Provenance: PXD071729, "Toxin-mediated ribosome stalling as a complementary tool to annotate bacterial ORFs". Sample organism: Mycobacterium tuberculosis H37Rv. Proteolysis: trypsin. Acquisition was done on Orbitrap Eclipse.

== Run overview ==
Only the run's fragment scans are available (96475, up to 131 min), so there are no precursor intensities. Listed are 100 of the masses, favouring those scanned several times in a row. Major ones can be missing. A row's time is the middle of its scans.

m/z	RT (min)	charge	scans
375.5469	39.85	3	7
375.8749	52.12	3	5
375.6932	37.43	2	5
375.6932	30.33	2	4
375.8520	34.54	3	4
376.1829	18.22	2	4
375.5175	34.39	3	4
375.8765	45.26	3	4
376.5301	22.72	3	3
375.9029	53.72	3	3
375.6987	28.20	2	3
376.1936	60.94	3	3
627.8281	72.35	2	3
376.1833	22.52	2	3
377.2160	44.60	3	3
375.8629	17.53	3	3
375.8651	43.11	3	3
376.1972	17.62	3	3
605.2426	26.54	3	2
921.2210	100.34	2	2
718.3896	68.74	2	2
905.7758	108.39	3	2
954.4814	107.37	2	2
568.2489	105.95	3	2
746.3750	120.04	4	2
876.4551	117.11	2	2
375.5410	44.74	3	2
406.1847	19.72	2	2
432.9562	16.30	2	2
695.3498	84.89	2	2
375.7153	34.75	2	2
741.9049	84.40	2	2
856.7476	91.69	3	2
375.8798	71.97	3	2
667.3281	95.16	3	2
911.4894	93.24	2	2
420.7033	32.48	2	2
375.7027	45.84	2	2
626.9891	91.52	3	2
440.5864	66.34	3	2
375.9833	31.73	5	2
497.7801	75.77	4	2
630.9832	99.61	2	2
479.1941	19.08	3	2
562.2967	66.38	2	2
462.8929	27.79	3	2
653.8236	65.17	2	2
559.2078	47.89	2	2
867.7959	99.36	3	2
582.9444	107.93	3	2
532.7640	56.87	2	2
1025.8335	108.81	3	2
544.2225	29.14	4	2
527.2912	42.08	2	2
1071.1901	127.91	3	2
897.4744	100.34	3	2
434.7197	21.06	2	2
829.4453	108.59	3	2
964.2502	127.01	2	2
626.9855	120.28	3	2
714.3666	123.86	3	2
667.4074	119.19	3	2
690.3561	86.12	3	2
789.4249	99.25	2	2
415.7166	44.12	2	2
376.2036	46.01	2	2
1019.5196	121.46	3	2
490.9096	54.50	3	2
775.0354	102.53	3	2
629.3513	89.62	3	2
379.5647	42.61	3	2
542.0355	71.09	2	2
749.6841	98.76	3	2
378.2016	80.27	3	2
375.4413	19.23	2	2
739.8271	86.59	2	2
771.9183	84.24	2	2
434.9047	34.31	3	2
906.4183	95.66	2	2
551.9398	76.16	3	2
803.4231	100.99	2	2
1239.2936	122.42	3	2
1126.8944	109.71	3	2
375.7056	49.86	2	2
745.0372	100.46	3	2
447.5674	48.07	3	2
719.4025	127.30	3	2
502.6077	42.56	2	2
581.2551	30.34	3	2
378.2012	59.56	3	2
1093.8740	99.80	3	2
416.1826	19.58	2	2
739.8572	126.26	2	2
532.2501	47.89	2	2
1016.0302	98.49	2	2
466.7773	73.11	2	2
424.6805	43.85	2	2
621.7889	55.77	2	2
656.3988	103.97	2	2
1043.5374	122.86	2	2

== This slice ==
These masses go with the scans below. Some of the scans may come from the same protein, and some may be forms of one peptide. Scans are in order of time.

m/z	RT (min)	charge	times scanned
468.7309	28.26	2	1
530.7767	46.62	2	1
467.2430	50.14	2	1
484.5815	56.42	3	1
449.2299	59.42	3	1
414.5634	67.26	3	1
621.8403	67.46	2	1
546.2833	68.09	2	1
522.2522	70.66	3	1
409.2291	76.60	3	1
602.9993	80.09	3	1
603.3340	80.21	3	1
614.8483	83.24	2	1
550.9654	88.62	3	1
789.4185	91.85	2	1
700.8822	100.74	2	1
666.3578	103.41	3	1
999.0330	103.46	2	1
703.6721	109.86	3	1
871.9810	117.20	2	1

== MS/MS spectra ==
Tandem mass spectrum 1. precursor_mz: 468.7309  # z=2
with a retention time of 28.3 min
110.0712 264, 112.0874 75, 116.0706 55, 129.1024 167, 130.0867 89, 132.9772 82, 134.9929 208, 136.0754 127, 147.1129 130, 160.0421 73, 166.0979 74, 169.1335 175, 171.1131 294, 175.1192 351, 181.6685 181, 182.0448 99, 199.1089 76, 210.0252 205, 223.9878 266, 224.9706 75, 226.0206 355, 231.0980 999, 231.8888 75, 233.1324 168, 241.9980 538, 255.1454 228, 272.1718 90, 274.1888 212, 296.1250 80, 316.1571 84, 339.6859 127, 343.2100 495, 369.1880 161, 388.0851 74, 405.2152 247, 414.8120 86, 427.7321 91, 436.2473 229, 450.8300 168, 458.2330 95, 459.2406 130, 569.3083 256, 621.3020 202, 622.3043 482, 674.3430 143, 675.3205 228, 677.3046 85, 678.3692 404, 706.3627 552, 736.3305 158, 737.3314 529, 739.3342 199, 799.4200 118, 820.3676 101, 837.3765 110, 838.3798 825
Sequences that fit:
  RPDLSHPD (confidence 0.75)
Source protein: tRNA (guanine-N(1)-)-methyltransferase (trmD, P9WFY7), if the peptide is right
Fragment matches: 231.0980 is y2 | 706.3627 is b6 | 678.3692 is a6 | 110.0712 is Imm-H | 569.3083 is b5 | 369.1880 is b3 | 112.0874 is Imm-R-NH3
Probable second peptide in the scan: PTDYDAPR (2+), giving 175.1192 is y1 | 199.1089 is b2 | 272.1718 is y2 | 343.2100 is y3 | 458.2330 is y4 | 621.3020 is y5 | 736.3305 is y6 | 837.3765 is y7

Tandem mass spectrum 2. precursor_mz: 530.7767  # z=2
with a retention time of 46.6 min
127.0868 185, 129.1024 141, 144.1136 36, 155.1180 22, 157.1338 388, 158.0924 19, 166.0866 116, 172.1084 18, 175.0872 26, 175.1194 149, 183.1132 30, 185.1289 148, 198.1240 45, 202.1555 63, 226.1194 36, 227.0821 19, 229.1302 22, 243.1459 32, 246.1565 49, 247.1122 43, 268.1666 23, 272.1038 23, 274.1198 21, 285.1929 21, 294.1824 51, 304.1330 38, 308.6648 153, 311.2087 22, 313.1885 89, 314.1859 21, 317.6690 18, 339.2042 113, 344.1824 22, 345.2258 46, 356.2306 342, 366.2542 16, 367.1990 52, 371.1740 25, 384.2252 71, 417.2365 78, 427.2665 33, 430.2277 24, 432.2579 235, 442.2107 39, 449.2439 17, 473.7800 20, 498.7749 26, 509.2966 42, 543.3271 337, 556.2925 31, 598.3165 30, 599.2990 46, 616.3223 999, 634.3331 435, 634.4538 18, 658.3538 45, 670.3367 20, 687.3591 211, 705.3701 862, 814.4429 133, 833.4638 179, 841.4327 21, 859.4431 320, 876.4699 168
Sequences that fit:
  VM(+15.99)GVDPGLTR (confidence 0.90)
Source protein: Crossover junction endodeoxyribonuclease RuvC (ruvC, P9WGV9)
Fragment matches: 543.3271 is y5 | 175.1194 is y1 | 814.4429 is y8 | 339.2042 is b4-CH4SO | 658.3538 is y6 | 247.1122 is b2 | 304.1330 is b3 | 183.1132 is b2-CH4SO | 498.7749 is precursor-CH4SO++ | 158.0924 is y1-NH3

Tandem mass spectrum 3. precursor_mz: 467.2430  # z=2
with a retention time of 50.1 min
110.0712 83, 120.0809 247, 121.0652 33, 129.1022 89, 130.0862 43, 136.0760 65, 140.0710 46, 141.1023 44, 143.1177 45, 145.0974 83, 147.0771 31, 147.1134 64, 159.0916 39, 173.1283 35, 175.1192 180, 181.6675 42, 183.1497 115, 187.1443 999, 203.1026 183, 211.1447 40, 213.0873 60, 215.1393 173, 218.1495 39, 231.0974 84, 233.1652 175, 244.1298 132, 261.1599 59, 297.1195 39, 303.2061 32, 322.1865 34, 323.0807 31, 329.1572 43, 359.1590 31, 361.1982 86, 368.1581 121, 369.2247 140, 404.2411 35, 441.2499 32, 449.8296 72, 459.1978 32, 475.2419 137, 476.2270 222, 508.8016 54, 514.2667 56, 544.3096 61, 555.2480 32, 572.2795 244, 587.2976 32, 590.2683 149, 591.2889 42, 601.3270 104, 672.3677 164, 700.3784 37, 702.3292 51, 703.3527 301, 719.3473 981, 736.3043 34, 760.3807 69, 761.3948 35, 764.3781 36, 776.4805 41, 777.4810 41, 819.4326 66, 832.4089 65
Sequences that fit:
  TLFGRDPQ (confidence 0.95)
Source protein: Dihydrofolate synthase/folylpolyglutamate synthase (folC, I6Y0R5)
Fragment matches: 187.1443 is a2 | 719.3473 is y6 | 120.0809 is Imm-F | 572.2795 is y5 | 476.2270 is int. FGRD | 233.1652 is int. LF-CO | 215.1393 is b2 | 244.1298 is y2 | 361.1982 is int. FGR | 213.0873 is int. DP | 261.1599 is int. LF | 329.1572 is int. GRD | 555.2480 is y5-NH3 | 147.0771 is y1 | 359.1590 is y3

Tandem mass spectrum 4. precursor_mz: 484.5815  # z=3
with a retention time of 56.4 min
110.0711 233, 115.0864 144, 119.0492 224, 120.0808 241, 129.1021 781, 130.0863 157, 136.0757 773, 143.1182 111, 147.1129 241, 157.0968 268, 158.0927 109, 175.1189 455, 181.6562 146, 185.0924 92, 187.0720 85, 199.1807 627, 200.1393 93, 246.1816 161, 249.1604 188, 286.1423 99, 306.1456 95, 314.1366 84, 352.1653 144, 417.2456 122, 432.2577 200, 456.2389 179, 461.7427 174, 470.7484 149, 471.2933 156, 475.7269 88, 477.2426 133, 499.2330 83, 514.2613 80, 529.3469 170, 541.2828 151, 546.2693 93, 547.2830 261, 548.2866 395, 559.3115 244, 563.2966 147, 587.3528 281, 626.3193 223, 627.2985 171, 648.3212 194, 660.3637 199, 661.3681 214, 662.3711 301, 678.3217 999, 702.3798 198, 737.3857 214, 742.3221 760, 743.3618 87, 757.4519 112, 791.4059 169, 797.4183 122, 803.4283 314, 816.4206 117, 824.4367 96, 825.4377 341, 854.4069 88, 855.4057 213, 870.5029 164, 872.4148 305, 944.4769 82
Sequences that fit:
  GVDVHFHTPSEVK (confidence 0.99)
Source protein: Crossover junction endodeoxyribonuclease RuvC (ruvC, P9WGV9)
Fragment matches: 129.1021 is a2 | 157.0968 is b2 | 559.3115 is y5 | 120.0808 is Imm-F | 147.1129 is y1 | 110.0711 is Imm-H | 660.3637 is y6 | 648.3212 is y11++ | 246.1816 is y2 | 130.0863 is y1-NH3 | 541.2828 is y9++ | 797.4183 is y7 | 286.1423 is int. TPS | 499.2330 is int. DVHF | 944.4769 is y8
Probable second peptide in the scan: SPELSHTDGLIER (3+), giving 175.1189 is y1 | 185.0924 is b2 | 314.1366 is b3 | 417.2456 is y3 | 587.3528 is y5 | 702.3798 is y6 | 803.4283 is y7

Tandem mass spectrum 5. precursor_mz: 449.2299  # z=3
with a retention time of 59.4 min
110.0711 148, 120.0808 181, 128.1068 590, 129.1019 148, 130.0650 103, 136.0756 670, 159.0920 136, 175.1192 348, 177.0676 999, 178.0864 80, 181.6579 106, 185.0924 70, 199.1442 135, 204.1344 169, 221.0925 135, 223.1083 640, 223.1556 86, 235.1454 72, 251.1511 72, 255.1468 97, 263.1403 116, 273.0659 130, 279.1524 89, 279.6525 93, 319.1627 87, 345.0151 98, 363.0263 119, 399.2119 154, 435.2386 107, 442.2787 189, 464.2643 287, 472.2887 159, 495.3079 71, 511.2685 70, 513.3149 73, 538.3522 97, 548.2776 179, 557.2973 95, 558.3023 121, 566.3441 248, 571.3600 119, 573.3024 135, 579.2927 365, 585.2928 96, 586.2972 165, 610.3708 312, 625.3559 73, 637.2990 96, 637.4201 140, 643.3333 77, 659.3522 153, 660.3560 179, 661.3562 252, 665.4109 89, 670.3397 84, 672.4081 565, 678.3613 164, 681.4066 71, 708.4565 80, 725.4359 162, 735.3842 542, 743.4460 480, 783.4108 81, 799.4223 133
Sequences that fit:
  SYPSIHIAGTN(+0.98)GK (confidence 0.25)
Source protein: Dihydrofolate synthase/folylpolyglutamate synthase (folC, I6Y0R5), if the peptide is right
Fragment matches: 136.0756 is Imm-Y | 223.1083 is a2 | 661.3562 is y7 | 548.2776 is b5 | 204.1344 is y2 | 129.1019 is y1-H2O | 110.0711 is Imm-H | 319.1627 is y3 | 643.3333 is y7-H2O

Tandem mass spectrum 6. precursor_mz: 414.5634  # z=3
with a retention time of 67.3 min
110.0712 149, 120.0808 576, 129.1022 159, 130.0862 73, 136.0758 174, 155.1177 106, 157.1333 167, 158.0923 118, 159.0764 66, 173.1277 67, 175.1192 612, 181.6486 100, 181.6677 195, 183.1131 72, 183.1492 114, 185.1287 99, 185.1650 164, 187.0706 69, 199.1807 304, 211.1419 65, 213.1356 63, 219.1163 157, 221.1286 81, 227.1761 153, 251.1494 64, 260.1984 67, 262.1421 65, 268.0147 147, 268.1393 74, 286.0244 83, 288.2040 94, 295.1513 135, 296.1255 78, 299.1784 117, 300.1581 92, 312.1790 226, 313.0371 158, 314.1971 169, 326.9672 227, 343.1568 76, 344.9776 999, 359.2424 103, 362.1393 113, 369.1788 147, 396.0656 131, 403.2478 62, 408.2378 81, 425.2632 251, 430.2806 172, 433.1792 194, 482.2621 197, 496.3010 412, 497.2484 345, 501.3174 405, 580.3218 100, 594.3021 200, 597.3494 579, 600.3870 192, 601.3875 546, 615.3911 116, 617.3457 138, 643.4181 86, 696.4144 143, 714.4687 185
Sequences that fit:
  M(+15.99)VDALVTALHR (confidence 0.90)
Source protein: Dihydrofolate synthase/folylpolyglutamate synthase (folC, I6Y0R5)
Fragment matches: 175.1192 is y1 | 597.3494 is y5 | 496.3010 is y4 | 425.2632 is y3 | 312.1790 is y2 | 482.2621 is b5-CH4SO | 433.1792 is b4 | 219.1163 is a2 | 110.0712 is Imm-H | 369.1788 is b4-CH4SO | 696.4144 is y6 | 295.1513 is y2-NH3 | 158.0923 is y1-NH3 | 299.1784 is y5++ | 362.1393 is b3 | 580.3218 is y5-NH3 | 300.1581 is int. DAL | 408.2378 is y3-NH3 | 183.1131 is b2-CH4SO | 213.1356 is y3++

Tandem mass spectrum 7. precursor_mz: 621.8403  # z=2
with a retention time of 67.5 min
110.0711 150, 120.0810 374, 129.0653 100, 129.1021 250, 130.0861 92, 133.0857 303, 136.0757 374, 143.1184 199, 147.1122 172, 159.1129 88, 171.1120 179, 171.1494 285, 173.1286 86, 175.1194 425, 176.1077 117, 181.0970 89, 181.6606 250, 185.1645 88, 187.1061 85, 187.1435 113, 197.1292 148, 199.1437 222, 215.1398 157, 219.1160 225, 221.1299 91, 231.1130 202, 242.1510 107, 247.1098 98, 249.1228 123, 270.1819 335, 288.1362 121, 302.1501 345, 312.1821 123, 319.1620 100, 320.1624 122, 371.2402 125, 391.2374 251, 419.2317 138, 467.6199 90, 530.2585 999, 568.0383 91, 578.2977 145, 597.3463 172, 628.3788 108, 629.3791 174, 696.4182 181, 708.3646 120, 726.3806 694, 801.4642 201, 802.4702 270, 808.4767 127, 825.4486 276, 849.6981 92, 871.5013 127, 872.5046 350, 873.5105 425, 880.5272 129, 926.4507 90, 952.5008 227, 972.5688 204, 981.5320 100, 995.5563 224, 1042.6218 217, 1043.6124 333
Sequences that fit:
  M(+15.99)VDALVTALHR picked at isotope +1 (confidence 0.70)
Source protein: Dihydrofolate synthase/folylpolyglutamate synthase (folC, I6Y0R5), if the peptide is right
Fragment matches: 175.1194 is y1 | 219.1160 is a2 | 995.5563 is y9 | 696.4182 is y6 | 597.3463 is y5 | 110.0711 is Imm-H | 880.5272 is y8 | 312.1821 is y2 | 247.1098 is b2

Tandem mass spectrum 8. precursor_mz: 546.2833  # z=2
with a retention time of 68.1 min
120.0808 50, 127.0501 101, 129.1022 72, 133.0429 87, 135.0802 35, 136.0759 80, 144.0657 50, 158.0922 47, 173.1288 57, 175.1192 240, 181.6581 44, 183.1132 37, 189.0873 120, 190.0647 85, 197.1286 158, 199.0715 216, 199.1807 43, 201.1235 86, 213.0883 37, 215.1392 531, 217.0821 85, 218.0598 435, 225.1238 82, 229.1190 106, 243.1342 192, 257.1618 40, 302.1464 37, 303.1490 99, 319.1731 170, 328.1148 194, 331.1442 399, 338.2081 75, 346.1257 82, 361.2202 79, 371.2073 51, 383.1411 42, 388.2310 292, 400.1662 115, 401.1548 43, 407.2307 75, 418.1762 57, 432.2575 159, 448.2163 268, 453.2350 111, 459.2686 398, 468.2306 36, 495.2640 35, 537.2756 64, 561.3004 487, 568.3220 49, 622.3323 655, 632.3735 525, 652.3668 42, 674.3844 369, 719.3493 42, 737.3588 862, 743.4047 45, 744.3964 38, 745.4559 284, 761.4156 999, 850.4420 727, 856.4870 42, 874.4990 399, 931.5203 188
Sequences that fit:
  C(+57.02)GLSLIESGR (confidence 0.90)
Source protein: Crossover junction endodeoxyribonuclease RuvC (ruvC, P9WGV9)
Fragment matches: 761.4156 is y7 | 561.3004 is y5 | 218.0598 is b2 | 331.1442 is b3 | 874.4990 is y8 | 674.3844 is y6 | 448.2163 is y4 | 175.1192 is y1 | 931.5203 is y9 | 319.1731 is y3 | 400.1662 is b4-H2O | 303.1490 is a3 | 133.0429 is a1 | 190.0647 is a2 | 537.2756 is precursor-H2O++ | 418.1762 is b4 | 158.0922 is y1-NH3 | 743.4047 is y7-H2O | 856.4870 is y8-H2O | 744.3964 is y7-NH3 | 302.1464 is y3-NH3

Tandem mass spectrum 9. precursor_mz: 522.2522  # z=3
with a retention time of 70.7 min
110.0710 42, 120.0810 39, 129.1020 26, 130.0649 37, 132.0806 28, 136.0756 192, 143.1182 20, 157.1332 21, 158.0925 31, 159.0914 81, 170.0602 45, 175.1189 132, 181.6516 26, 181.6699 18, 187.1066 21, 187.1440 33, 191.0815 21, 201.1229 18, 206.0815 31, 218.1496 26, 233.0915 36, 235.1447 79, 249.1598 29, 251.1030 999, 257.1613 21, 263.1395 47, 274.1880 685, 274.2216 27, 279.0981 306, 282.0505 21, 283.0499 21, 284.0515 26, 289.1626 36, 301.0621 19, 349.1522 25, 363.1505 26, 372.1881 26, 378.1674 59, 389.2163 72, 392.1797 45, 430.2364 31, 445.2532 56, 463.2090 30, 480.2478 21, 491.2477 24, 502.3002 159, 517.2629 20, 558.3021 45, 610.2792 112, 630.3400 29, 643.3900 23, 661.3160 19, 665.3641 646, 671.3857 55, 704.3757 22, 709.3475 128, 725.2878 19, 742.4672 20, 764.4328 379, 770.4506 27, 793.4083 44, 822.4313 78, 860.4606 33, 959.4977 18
Sequences that fit:
  WTTESHLVFAC(+57.02)GR picked at isotope +1 (confidence 0.90)
Source protein: tRNA (guanine-N(1)-)-methyltransferase (trmD, P9WFY7)
Fragment matches: 175.1189 is y1 | 709.3475 is y6 | 610.2792 is y5 | 159.0914 is Imm-W | 822.4313 is y7 | 110.0710 is Imm-H | 120.0810 is Imm-F | 158.0925 is y1-NH3 | 463.2090 is y4 | 480.2478 is y8++ | 959.4977 is y8

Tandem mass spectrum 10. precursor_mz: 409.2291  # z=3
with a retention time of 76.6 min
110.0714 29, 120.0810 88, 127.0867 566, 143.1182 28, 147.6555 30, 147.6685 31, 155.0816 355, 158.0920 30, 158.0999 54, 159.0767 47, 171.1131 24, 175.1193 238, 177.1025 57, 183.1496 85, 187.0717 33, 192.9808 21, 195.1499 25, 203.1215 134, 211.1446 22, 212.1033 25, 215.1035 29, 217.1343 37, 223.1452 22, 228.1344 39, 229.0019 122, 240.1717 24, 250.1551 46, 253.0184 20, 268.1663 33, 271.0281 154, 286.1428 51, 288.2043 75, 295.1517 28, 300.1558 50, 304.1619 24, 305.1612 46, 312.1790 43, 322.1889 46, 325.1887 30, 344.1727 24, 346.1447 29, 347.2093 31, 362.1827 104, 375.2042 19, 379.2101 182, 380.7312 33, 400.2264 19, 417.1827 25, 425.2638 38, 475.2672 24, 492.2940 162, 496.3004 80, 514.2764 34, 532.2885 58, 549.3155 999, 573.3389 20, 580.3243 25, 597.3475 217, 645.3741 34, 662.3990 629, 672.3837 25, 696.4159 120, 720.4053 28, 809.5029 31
Compared with scan 6, the neutral mass is about 16.00 Da lighter. Recurring here: scan 6's y1, y2, y3, y4, y5 and y6. Moved by the same mass: scan 6's b3 to 346.1447, b4 to 417.1827.
Sequences that fit:
  MVDALVTALHR (confidence 0.99)
Source protein: Dihydrofolate synthase/folylpolyglutamate synthase (folC, I6Y0R5)
Fragment matches: 175.1193 is y1 | 597.3475 is y5 | 203.1215 is a2 | 696.4159 is y6 | 496.3004 is y4 | 312.1790 is y2 | 425.2638 is y3 | 809.5029 is y7 | 158.0920 is y1-NH3 | 110.0714 is Imm-H | 346.1447 is b3 | 295.1517 is y2-NH3 | 580.3243 is y5-NH3 | 417.1827 is b4
Probable second peptide in the scan: GPLGLGFR (2+), giving 155.0816 is b2 | 268.1663 is b3 | 322.1889 is y2 | 325.1887 is b4 | 379.2101 is y3 | 492.2940 is y4 | 549.3155 is y5 | 662.3990 is y6

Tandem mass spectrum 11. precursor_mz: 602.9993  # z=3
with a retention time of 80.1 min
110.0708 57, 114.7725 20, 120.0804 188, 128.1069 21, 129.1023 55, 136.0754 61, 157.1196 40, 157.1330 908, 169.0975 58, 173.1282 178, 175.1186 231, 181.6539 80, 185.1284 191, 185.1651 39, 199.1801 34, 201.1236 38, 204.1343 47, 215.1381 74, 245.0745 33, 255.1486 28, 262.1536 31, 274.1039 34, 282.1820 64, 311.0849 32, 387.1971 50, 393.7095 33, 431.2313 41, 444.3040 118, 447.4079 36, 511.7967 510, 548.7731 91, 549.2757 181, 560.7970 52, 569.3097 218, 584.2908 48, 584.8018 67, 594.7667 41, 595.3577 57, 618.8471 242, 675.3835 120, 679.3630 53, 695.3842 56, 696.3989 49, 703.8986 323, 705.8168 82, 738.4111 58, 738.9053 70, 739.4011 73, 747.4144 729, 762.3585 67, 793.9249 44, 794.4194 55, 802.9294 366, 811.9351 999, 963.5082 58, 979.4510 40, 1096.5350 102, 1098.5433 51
Sequences that fit:
  AIESGLVDLNVHDLRR (confidence 0.99)
Source protein: tRNA (guanine-N(1)-)-methyltransferase (trmD, P9WFY7)
Fragment matches: 811.9351 is y14++ | 157.1330 is a2 | 747.4144 is y13++ | 511.7967 is y8++ | 802.9294 is y14-H2O++ | 703.8986 is y12++ | 618.8471 is y10++ | 175.1186 is y1 | 569.3097 is y9++ | 185.1284 is b2 | 675.3835 is y11++ | 444.3040 is y3 | 739.4011 is y13-NH3++ iso1 | 738.9053 is y13-NH3++ | 738.4111 is y13-H2O++ | 110.0708 is Imm-H | 695.3842 is y12-NH3++ | 679.3630 is y5-NH3 | 560.7970 is y9-NH3++ | 274.1039 is int. ESG

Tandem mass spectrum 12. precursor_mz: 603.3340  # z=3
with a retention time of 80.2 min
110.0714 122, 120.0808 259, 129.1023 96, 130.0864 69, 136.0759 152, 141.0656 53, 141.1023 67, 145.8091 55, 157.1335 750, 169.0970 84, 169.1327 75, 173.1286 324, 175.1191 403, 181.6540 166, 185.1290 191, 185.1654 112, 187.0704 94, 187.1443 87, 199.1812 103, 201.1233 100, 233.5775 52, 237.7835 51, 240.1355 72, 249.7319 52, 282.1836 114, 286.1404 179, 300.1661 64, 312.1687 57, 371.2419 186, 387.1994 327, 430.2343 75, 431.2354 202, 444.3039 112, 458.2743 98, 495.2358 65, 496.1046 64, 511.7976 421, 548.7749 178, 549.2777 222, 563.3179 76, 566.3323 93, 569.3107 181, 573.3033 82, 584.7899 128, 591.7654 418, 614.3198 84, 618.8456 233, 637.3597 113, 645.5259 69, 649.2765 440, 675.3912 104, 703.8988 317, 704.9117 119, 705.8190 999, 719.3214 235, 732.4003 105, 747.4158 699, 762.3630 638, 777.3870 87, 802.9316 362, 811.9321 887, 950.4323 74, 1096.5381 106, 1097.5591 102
Sequences that fit:
  AIESGLVDLNVHDLRR picked at isotope +1 (confidence 0.99)
Source protein: tRNA (guanine-N(1)-)-methyltransferase (trmD, P9WFY7)
Fragment matches: 811.9321 is y14++ | 157.1335 is a2 | 747.4158 is y13++ | 511.7976 is y8++ | 175.1191 is y1 | 802.9316 is y14-H2O++ | 703.8988 is y12++ | 618.8456 is y10++ | 185.1290 is b2 | 569.3107 is y9++ | 110.0714 is Imm-H | 444.3039 is y3 | 675.3912 is y11++

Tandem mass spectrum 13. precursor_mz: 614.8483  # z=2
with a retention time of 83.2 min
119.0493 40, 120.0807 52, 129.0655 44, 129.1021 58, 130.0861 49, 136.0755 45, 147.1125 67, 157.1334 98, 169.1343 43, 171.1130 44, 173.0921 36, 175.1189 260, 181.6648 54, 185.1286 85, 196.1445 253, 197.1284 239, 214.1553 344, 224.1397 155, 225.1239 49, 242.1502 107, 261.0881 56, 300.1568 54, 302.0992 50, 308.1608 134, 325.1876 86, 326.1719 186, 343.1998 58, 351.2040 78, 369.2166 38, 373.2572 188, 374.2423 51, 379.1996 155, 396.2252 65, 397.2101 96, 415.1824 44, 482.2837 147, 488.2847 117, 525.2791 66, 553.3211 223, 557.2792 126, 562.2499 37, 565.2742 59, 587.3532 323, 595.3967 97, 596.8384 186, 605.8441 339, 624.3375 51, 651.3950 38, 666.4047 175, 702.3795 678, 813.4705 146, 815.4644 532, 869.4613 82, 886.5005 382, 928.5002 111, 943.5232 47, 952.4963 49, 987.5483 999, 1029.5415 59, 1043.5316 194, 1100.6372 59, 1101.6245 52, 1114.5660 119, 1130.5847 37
Sequences that fit:
  QLTALDVDVVR (confidence 0.99)
Source protein: Crossover junction endodeoxyribonuclease RuvC (ruvC, P9WGV9)
Fragment matches: 987.5483 is y9 | 702.3795 is y6 | 815.4644 is y7 | 886.5005 is y8 | 214.1553 is a2 | 605.8441 is precursor-H2O++ | 587.3532 is y5 | 175.1189 is y1 | 373.2572 is y3 | 326.1719 is b3-NH3 | 224.1397 is b2-H2O | 488.2847 is y4 | 242.1502 is b2 | 397.2101 is b4-NH3 | 325.1876 is b3-H2O | 396.2252 is b4-H2O | 1100.6372 is y10 | 343.1998 is b3 | 624.3375 is b6-H2O | 225.1239 is b2-NH3 | 173.0921 is int. TA
Probable second peptide in the scan: IADDFLAGLHR (2+), giving 185.1286 is b2 | 300.1568 is b3 | 415.1824 is b4 | 482.2837 is y4 | 553.3211 is y5 | 562.2499 is b5 | 666.4047 is y6 | 813.4705 is y7 | 928.5002 is y8 | 1043.5316 is y9 | 1114.5660 is y10

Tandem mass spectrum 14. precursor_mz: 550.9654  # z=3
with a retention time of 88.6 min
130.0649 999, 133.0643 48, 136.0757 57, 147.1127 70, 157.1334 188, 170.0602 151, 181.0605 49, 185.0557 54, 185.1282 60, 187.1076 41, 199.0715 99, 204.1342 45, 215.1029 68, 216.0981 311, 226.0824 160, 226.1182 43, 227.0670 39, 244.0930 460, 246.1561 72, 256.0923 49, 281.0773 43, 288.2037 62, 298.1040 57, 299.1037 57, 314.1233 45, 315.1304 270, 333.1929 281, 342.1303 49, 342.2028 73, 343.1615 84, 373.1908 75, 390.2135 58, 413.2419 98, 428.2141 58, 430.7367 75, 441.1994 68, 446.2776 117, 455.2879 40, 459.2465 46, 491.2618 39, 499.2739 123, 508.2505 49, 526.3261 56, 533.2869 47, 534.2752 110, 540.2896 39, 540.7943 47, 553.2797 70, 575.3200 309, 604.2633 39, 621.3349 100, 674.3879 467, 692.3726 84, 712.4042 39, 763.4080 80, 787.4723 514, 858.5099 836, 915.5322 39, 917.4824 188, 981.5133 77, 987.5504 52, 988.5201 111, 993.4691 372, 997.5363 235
Relative to scan 11, the neutral mass is about 156.10 Da lighter. Recurring here: that scan's b2. Moved by the same mass, divided by the ion's charge: that scan's y3 to 288.2037 (y2 here), y9++ to 491.2618 (y8++ here), y10++ to 540.7943 (y9++ here).
Sequences that fit:
  AIESGLVDLNVHDLR (confidence 0.90)
Source protein: tRNA (guanine-N(1)-)-methyltransferase (trmD, P9WFY7)
Fragment matches: 157.1334 is a2 | 981.5133 is y8 | 288.2037 is y2 | 185.1282 is b2 | 540.7943 is y9++ | 540.2896 is y4 | 491.2618 is y8++
Probable second peptide in the scan: SVGAVISELAR (2+), giving 187.1076 is b2 | 246.1561 is y2 | 575.3200 is y5 | 787.4723 is y7 | 858.5099 is y8 | 915.5322 is y9

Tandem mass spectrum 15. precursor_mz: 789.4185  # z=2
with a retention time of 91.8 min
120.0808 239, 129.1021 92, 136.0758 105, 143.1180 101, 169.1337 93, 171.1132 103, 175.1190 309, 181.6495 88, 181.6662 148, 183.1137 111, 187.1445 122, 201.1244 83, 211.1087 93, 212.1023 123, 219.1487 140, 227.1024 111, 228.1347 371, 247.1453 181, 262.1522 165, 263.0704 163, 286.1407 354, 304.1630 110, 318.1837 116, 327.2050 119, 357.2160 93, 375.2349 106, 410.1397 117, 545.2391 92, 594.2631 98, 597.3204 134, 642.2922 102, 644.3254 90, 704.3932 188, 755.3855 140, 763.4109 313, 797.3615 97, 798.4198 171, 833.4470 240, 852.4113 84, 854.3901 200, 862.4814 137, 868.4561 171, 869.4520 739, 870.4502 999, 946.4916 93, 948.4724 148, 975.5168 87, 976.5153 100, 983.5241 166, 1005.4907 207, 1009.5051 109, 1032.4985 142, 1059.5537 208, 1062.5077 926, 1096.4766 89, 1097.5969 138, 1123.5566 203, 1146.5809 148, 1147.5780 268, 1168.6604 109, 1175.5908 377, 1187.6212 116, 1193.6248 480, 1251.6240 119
Sequences that fit:
  GLDVPEVLLSGDHAR (confidence 0.99)
Source protein: tRNA (guanine-N(1)-)-methyltransferase (trmD, P9WFY7)
Fragment matches: 1193.6248 is y11 | 286.1407 is b3 | 175.1190 is y1 | 868.4561 is y8 | 755.3855 is y7 | 597.3204 is y11++ | 171.1132 is b2 | 642.2922 is y6 | 143.1180 is a2
Probable second peptide in the scan: AC(+57.02)ATEPTGM(+15.99)SAVLGGDETEVLSR (3+), giving 262.1522 is y2 | 375.2349 is y3 | 704.3932 is y6 | 1005.4907 is y9 | 1062.5077 is y10 | 1175.5908 is y11

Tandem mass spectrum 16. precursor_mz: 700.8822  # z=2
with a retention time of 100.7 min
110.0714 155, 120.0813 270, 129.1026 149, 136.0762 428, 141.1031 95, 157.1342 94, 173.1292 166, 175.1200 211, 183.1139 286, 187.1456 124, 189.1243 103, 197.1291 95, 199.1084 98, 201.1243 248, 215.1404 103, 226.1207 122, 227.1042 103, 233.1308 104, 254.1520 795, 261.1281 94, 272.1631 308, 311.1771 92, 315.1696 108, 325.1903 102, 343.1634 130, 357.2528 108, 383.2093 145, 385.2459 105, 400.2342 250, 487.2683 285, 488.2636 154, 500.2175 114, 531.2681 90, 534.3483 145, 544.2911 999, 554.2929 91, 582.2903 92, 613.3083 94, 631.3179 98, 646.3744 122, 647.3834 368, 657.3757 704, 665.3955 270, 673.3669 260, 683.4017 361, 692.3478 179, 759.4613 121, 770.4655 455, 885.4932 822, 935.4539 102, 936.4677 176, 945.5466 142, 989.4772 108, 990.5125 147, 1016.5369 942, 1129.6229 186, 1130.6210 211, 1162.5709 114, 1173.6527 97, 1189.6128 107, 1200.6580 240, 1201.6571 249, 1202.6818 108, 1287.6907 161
Sequences that fit:
  ISALMDLLGSPQR (confidence 0.99)
Source protein: Dihydrofolate synthase/folylpolyglutamate synthase (folC, I6Y0R5)
Fragment matches: 544.2911 is y5 | 1016.5369 is y9 | 885.4932 is y8 | 254.1520 is b3-H2O | 657.3757 is y6 | 770.4655 is y7 | 272.1631 is b3 | 183.1139 is b2-H2O | 487.2683 is y4 | 400.2342 is y3 | 1201.6571 is y11 iso1 | 201.1243 is b2 | 1200.6580 is y11 | 175.1200 is y1 | 1130.6210 is y10 iso1 | 1129.6229 is y10 | 173.1292 is a2 | 1287.6907 is y12 | 383.2093 is y3-NH3 | 226.1207 is int. PQ | 357.2528 is a4 | 385.2459 is b4 | 631.3179 is b6 | 613.3083 is b6-H2O

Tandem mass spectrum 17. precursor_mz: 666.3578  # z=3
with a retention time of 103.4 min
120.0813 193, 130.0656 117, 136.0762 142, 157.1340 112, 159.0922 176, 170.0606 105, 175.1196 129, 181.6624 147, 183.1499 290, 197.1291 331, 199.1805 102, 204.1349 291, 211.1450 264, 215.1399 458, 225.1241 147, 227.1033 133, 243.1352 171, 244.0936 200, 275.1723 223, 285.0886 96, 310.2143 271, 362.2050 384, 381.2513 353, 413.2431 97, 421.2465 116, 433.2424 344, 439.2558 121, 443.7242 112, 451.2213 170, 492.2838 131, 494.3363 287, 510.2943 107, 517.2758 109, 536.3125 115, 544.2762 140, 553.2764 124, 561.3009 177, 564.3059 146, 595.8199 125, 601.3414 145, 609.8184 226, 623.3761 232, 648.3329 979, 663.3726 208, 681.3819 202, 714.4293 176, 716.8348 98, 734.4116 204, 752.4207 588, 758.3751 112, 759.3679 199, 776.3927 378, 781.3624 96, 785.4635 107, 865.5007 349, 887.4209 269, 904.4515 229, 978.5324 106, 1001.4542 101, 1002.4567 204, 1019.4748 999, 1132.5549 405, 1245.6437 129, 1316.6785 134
Sequences that fit:
  EIEPLVALIDQQSQASAGK (confidence 0.99)
Source protein: Dihydrofolate synthase/folylpolyglutamate synthase (folC, I6Y0R5)
Fragment matches: 1019.4748 is y10 | 648.3329 is y7 | 752.4207 is b7 | 215.1399 is a2 | 1132.5549 is y11 | 362.2050 is y4 | 776.3927 is y8 | 381.2513 is int. PLVA | 865.5007 is b8 | 433.2424 is y5 | 204.1349 is y2 | 183.1499 is int. PL-CO | 494.3363 is int. PLVAL | 310.2143 is int. PLV | 887.4209 is y9-NH3 | 211.1450 is int. PL | 904.4515 is y9 | 275.1723 is y3 | 663.3726 is b6-H2O | 734.4116 is b7-H2O | 1002.4567 is y10-NH3 | 681.3819 is b6 | 244.0936 is int. DQ | 759.3679 is y8-NH3 | 561.3009 is y6 | 243.1352 is b2 | 451.2213 is b4-H2O | 225.1241 is b2-H2O | 564.3059 is b5-H2O | 544.2762 is y6-NH3 | 1316.6785 is y13 | 227.1033 is int. EP | 1245.6437 is y12 | 439.2558 is int. EPLV | 758.3751 is y8-H2O | 443.7242 is y9-H2O++ | 413.2431 is int. ALID

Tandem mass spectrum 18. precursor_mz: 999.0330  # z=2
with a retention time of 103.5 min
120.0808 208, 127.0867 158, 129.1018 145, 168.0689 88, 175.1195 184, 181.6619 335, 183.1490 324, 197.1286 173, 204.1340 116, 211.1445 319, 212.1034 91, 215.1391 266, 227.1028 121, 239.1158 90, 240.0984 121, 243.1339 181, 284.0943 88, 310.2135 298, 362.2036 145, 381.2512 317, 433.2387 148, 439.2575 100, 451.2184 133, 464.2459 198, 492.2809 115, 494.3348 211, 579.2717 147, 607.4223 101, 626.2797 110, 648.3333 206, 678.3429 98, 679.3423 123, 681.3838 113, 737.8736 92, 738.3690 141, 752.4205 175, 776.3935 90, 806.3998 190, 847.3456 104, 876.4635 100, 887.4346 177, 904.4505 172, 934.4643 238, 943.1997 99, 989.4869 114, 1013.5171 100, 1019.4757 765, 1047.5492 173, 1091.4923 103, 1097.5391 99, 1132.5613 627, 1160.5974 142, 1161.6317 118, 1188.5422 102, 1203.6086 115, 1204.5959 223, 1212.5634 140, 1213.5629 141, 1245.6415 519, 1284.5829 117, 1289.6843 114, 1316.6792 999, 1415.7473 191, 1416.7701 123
Same neutral mass as scan 17, in a different charge state and at about the same time. Shared peaks include scan 17's y5, y7, y8, y9, y10, y11, y12 and y13.
Sequences that fit:
  EIEPLVALIDQQSQASAGK (confidence 0.99)
Source protein: Dihydrofolate synthase/folylpolyglutamate synthase (folC, I6Y0R5)
Fragment matches: 1316.6792 is y13 | 1019.4757 is y10 | 1132.5613 is y11 | 1245.6415 is y12 | 183.1490 is int. PL-CO | 211.1445 is int. PL | 381.2512 is int. PLVA | 310.2135 is int. PLV | 215.1391 is a2 | 494.3348 is int. PLVAL | 648.3333 is y7 | 1415.7473 is y14 | 243.1339 is b2 | 752.4205 is b7 | 904.4505 is y9 | 433.2387 is y5 | 362.2036 is y4 | 129.1018 is y1-H2O | 451.2184 is b4-H2O | 227.1028 is int. EP | 204.1340 is y2 | 681.3838 is b6 | 607.4223 is int. PLVALI | 439.2575 is int. EPLV | 776.3935 is y8

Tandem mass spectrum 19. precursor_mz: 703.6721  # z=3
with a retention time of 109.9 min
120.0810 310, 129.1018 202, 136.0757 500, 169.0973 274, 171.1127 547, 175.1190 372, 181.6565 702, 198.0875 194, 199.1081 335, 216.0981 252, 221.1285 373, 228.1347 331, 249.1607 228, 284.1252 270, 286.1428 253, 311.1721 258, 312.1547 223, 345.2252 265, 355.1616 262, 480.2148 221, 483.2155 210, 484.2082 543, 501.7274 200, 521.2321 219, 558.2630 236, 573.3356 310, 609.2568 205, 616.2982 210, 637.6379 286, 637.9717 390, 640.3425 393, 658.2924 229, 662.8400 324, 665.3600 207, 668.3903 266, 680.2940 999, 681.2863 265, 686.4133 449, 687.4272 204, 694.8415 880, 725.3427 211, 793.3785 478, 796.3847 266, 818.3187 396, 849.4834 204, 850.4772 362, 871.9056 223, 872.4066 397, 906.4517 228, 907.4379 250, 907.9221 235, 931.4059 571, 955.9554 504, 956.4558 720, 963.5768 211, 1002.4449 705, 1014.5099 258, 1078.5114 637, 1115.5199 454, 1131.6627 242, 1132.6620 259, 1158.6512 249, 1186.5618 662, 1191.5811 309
Sequences that fit:
  PTPADAADALALAIC(+57.02)HC(+57.02)WR (confidence 0.98)
Source protein: Crossover junction endodeoxyribonuclease RuvC (ruvC, P9WGV9)
Fragment matches: 956.4558 is y17++ iso1 | 1002.4449 is y7 | 1186.5618 is y9 | 931.4059 is y6 | 171.1127 is a2 | 955.9554 is y17++ | 1115.5199 is y8 | 872.4066 is y15++ iso1 | 818.3187 is y5 | 637.9717 is y17+++ iso1 | 175.1190 is y1 | 199.1081 is b2 | 637.6379 is y17+++ | 284.1252 is int. PAD | 355.1616 is int. PADA | 907.4379 is y16++ | 558.2630 is y8++ | 658.2924 is y4 | 871.9056 is y15++ | 521.2321 is y3 | 501.7274 is y7++

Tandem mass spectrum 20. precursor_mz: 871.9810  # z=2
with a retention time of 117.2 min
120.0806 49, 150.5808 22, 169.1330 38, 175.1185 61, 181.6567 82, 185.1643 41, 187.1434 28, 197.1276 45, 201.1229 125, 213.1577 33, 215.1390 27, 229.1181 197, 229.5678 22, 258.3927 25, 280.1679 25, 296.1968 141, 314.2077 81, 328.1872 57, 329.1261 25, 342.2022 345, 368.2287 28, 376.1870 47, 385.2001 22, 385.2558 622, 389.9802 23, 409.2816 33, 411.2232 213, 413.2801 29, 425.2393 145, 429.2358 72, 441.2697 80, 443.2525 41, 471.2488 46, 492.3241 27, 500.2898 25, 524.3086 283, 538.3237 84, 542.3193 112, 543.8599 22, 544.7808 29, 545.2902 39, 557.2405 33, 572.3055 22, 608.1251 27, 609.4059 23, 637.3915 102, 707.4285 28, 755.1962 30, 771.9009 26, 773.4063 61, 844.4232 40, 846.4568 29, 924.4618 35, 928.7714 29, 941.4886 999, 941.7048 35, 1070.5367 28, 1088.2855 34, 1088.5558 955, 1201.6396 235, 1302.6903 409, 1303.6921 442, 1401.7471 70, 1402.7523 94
Sequences that fit:
  IDIVTIFPAC(+57.02)LDPLR (confidence 0.99)
Source protein: tRNA (guanine-N(1)-)-methyltransferase (trmD, P9WFY7)
Fragment matches: 941.4886 is y8 | 1088.5558 is y9 | 385.2558 is y3 | 1303.6921 is y11 iso1 | 1302.6903 is y11 | 342.2022 is b3 | 524.3086 is b5-H2O | 1201.6396 is y10 | 229.1181 is b2 | 201.1229 is a2 | 542.3193 is b5 | 637.3915 is b6-H2O | 1402.7523 is y12 iso1 | 314.2077 is a3 | 441.2697 is b4 | 429.2358 is int. DIVT | 1401.7471 is y12 | 773.4063 is y6 | 175.1185 is y1 | 328.1872 is int. DIV | 120.0806 is Imm-F | 471.2488 is y8++ | 197.1276 is int. TI-H2O | 185.1643 is int. IV-CO | 844.4232 is y7 | 924.4618 is y8-NH3 | 557.2405 is int. PAC(+57.02)LD | 213.1577 is int. IV | 544.7808 is y9++ | 1070.5367 is y9-H2O | 368.2287 is y3-NH3 | 187.1434 is int. TI-CO | 215.1390 is int. TI | 329.1261 is int. PAC(+57.02) | 500.2898 is y4

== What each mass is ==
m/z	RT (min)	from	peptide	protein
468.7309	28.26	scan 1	RPDLSHPD (uncertain)	trmD, if the peptide is right
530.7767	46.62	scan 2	VM(+15.99)GVDPGLTR	ruvC
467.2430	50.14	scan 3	TLFGRDPQ	folC
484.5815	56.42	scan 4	GVDVHFHTPSEVK	ruvC
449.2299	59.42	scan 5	SYPSIHIAGTN(+0.98)GK (only a guess)	folC, if the peptide is right
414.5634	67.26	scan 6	M(+15.99)VDALVTALHR	folC
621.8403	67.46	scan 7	M(+15.99)VDALVTALHR picked at isotope +1 (uncertain)	folC, if the peptide is right
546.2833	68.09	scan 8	C(+57.02)GLSLIESGR	ruvC
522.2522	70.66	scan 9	WTTESHLVFAC(+57.02)GR picked at isotope +1	trmD
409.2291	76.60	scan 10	MVDALVTALHR	folC
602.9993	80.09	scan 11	AIESGLVDLNVHDLRR	trmD
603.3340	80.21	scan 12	AIESGLVDLNVHDLRR picked at isotope +1	trmD
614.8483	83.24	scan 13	QLTALDVDVVR	ruvC
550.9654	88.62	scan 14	AIESGLVDLNVHDLR	trmD
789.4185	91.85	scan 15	GLDVPEVLLSGDHAR	trmD
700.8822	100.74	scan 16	ISALMDLLGSPQR	folC
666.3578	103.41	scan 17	EIEPLVALIDQQSQASAGK	folC
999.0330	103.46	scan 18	EIEPLVALIDQQSQASAGK	folC
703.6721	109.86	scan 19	PTPADAADALALAIC(+57.02)HC(+57.02)WR	ruvC
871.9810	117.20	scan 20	IDIVTIFPAC(+57.02)LDPLR	trmD

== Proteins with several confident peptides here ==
- Scans 2, 4, 8, 13 and 19: 5 peptides of Crossover junction endodeoxyribonuclease RuvC (ruvC, P9WGV9). These scans cover residues 3-22, 25-35, 97-109 and 137-155 of its 188 residues.
- Scans 3, 6, 10, 16, 17 and 18: 4 peptides of Dihydrofolate synthase/folylpolyglutamate synthase (folC, I6Y0R5). These scans cover residues 50-62, 81-91, 126-144 and 480-487 of its 487 residues. Scans 5 and 7 may belong here too.
- Scans 9, 11, 12, 14, 15 and 20: 5 peptides of tRNA (guanine-N(1)-)-methyltransferase (trmD, P9WFY7). These scans cover residues 3-17, 24-39, 98-110 and 192-206 of its 230 residues. Scan 1 may belong here too.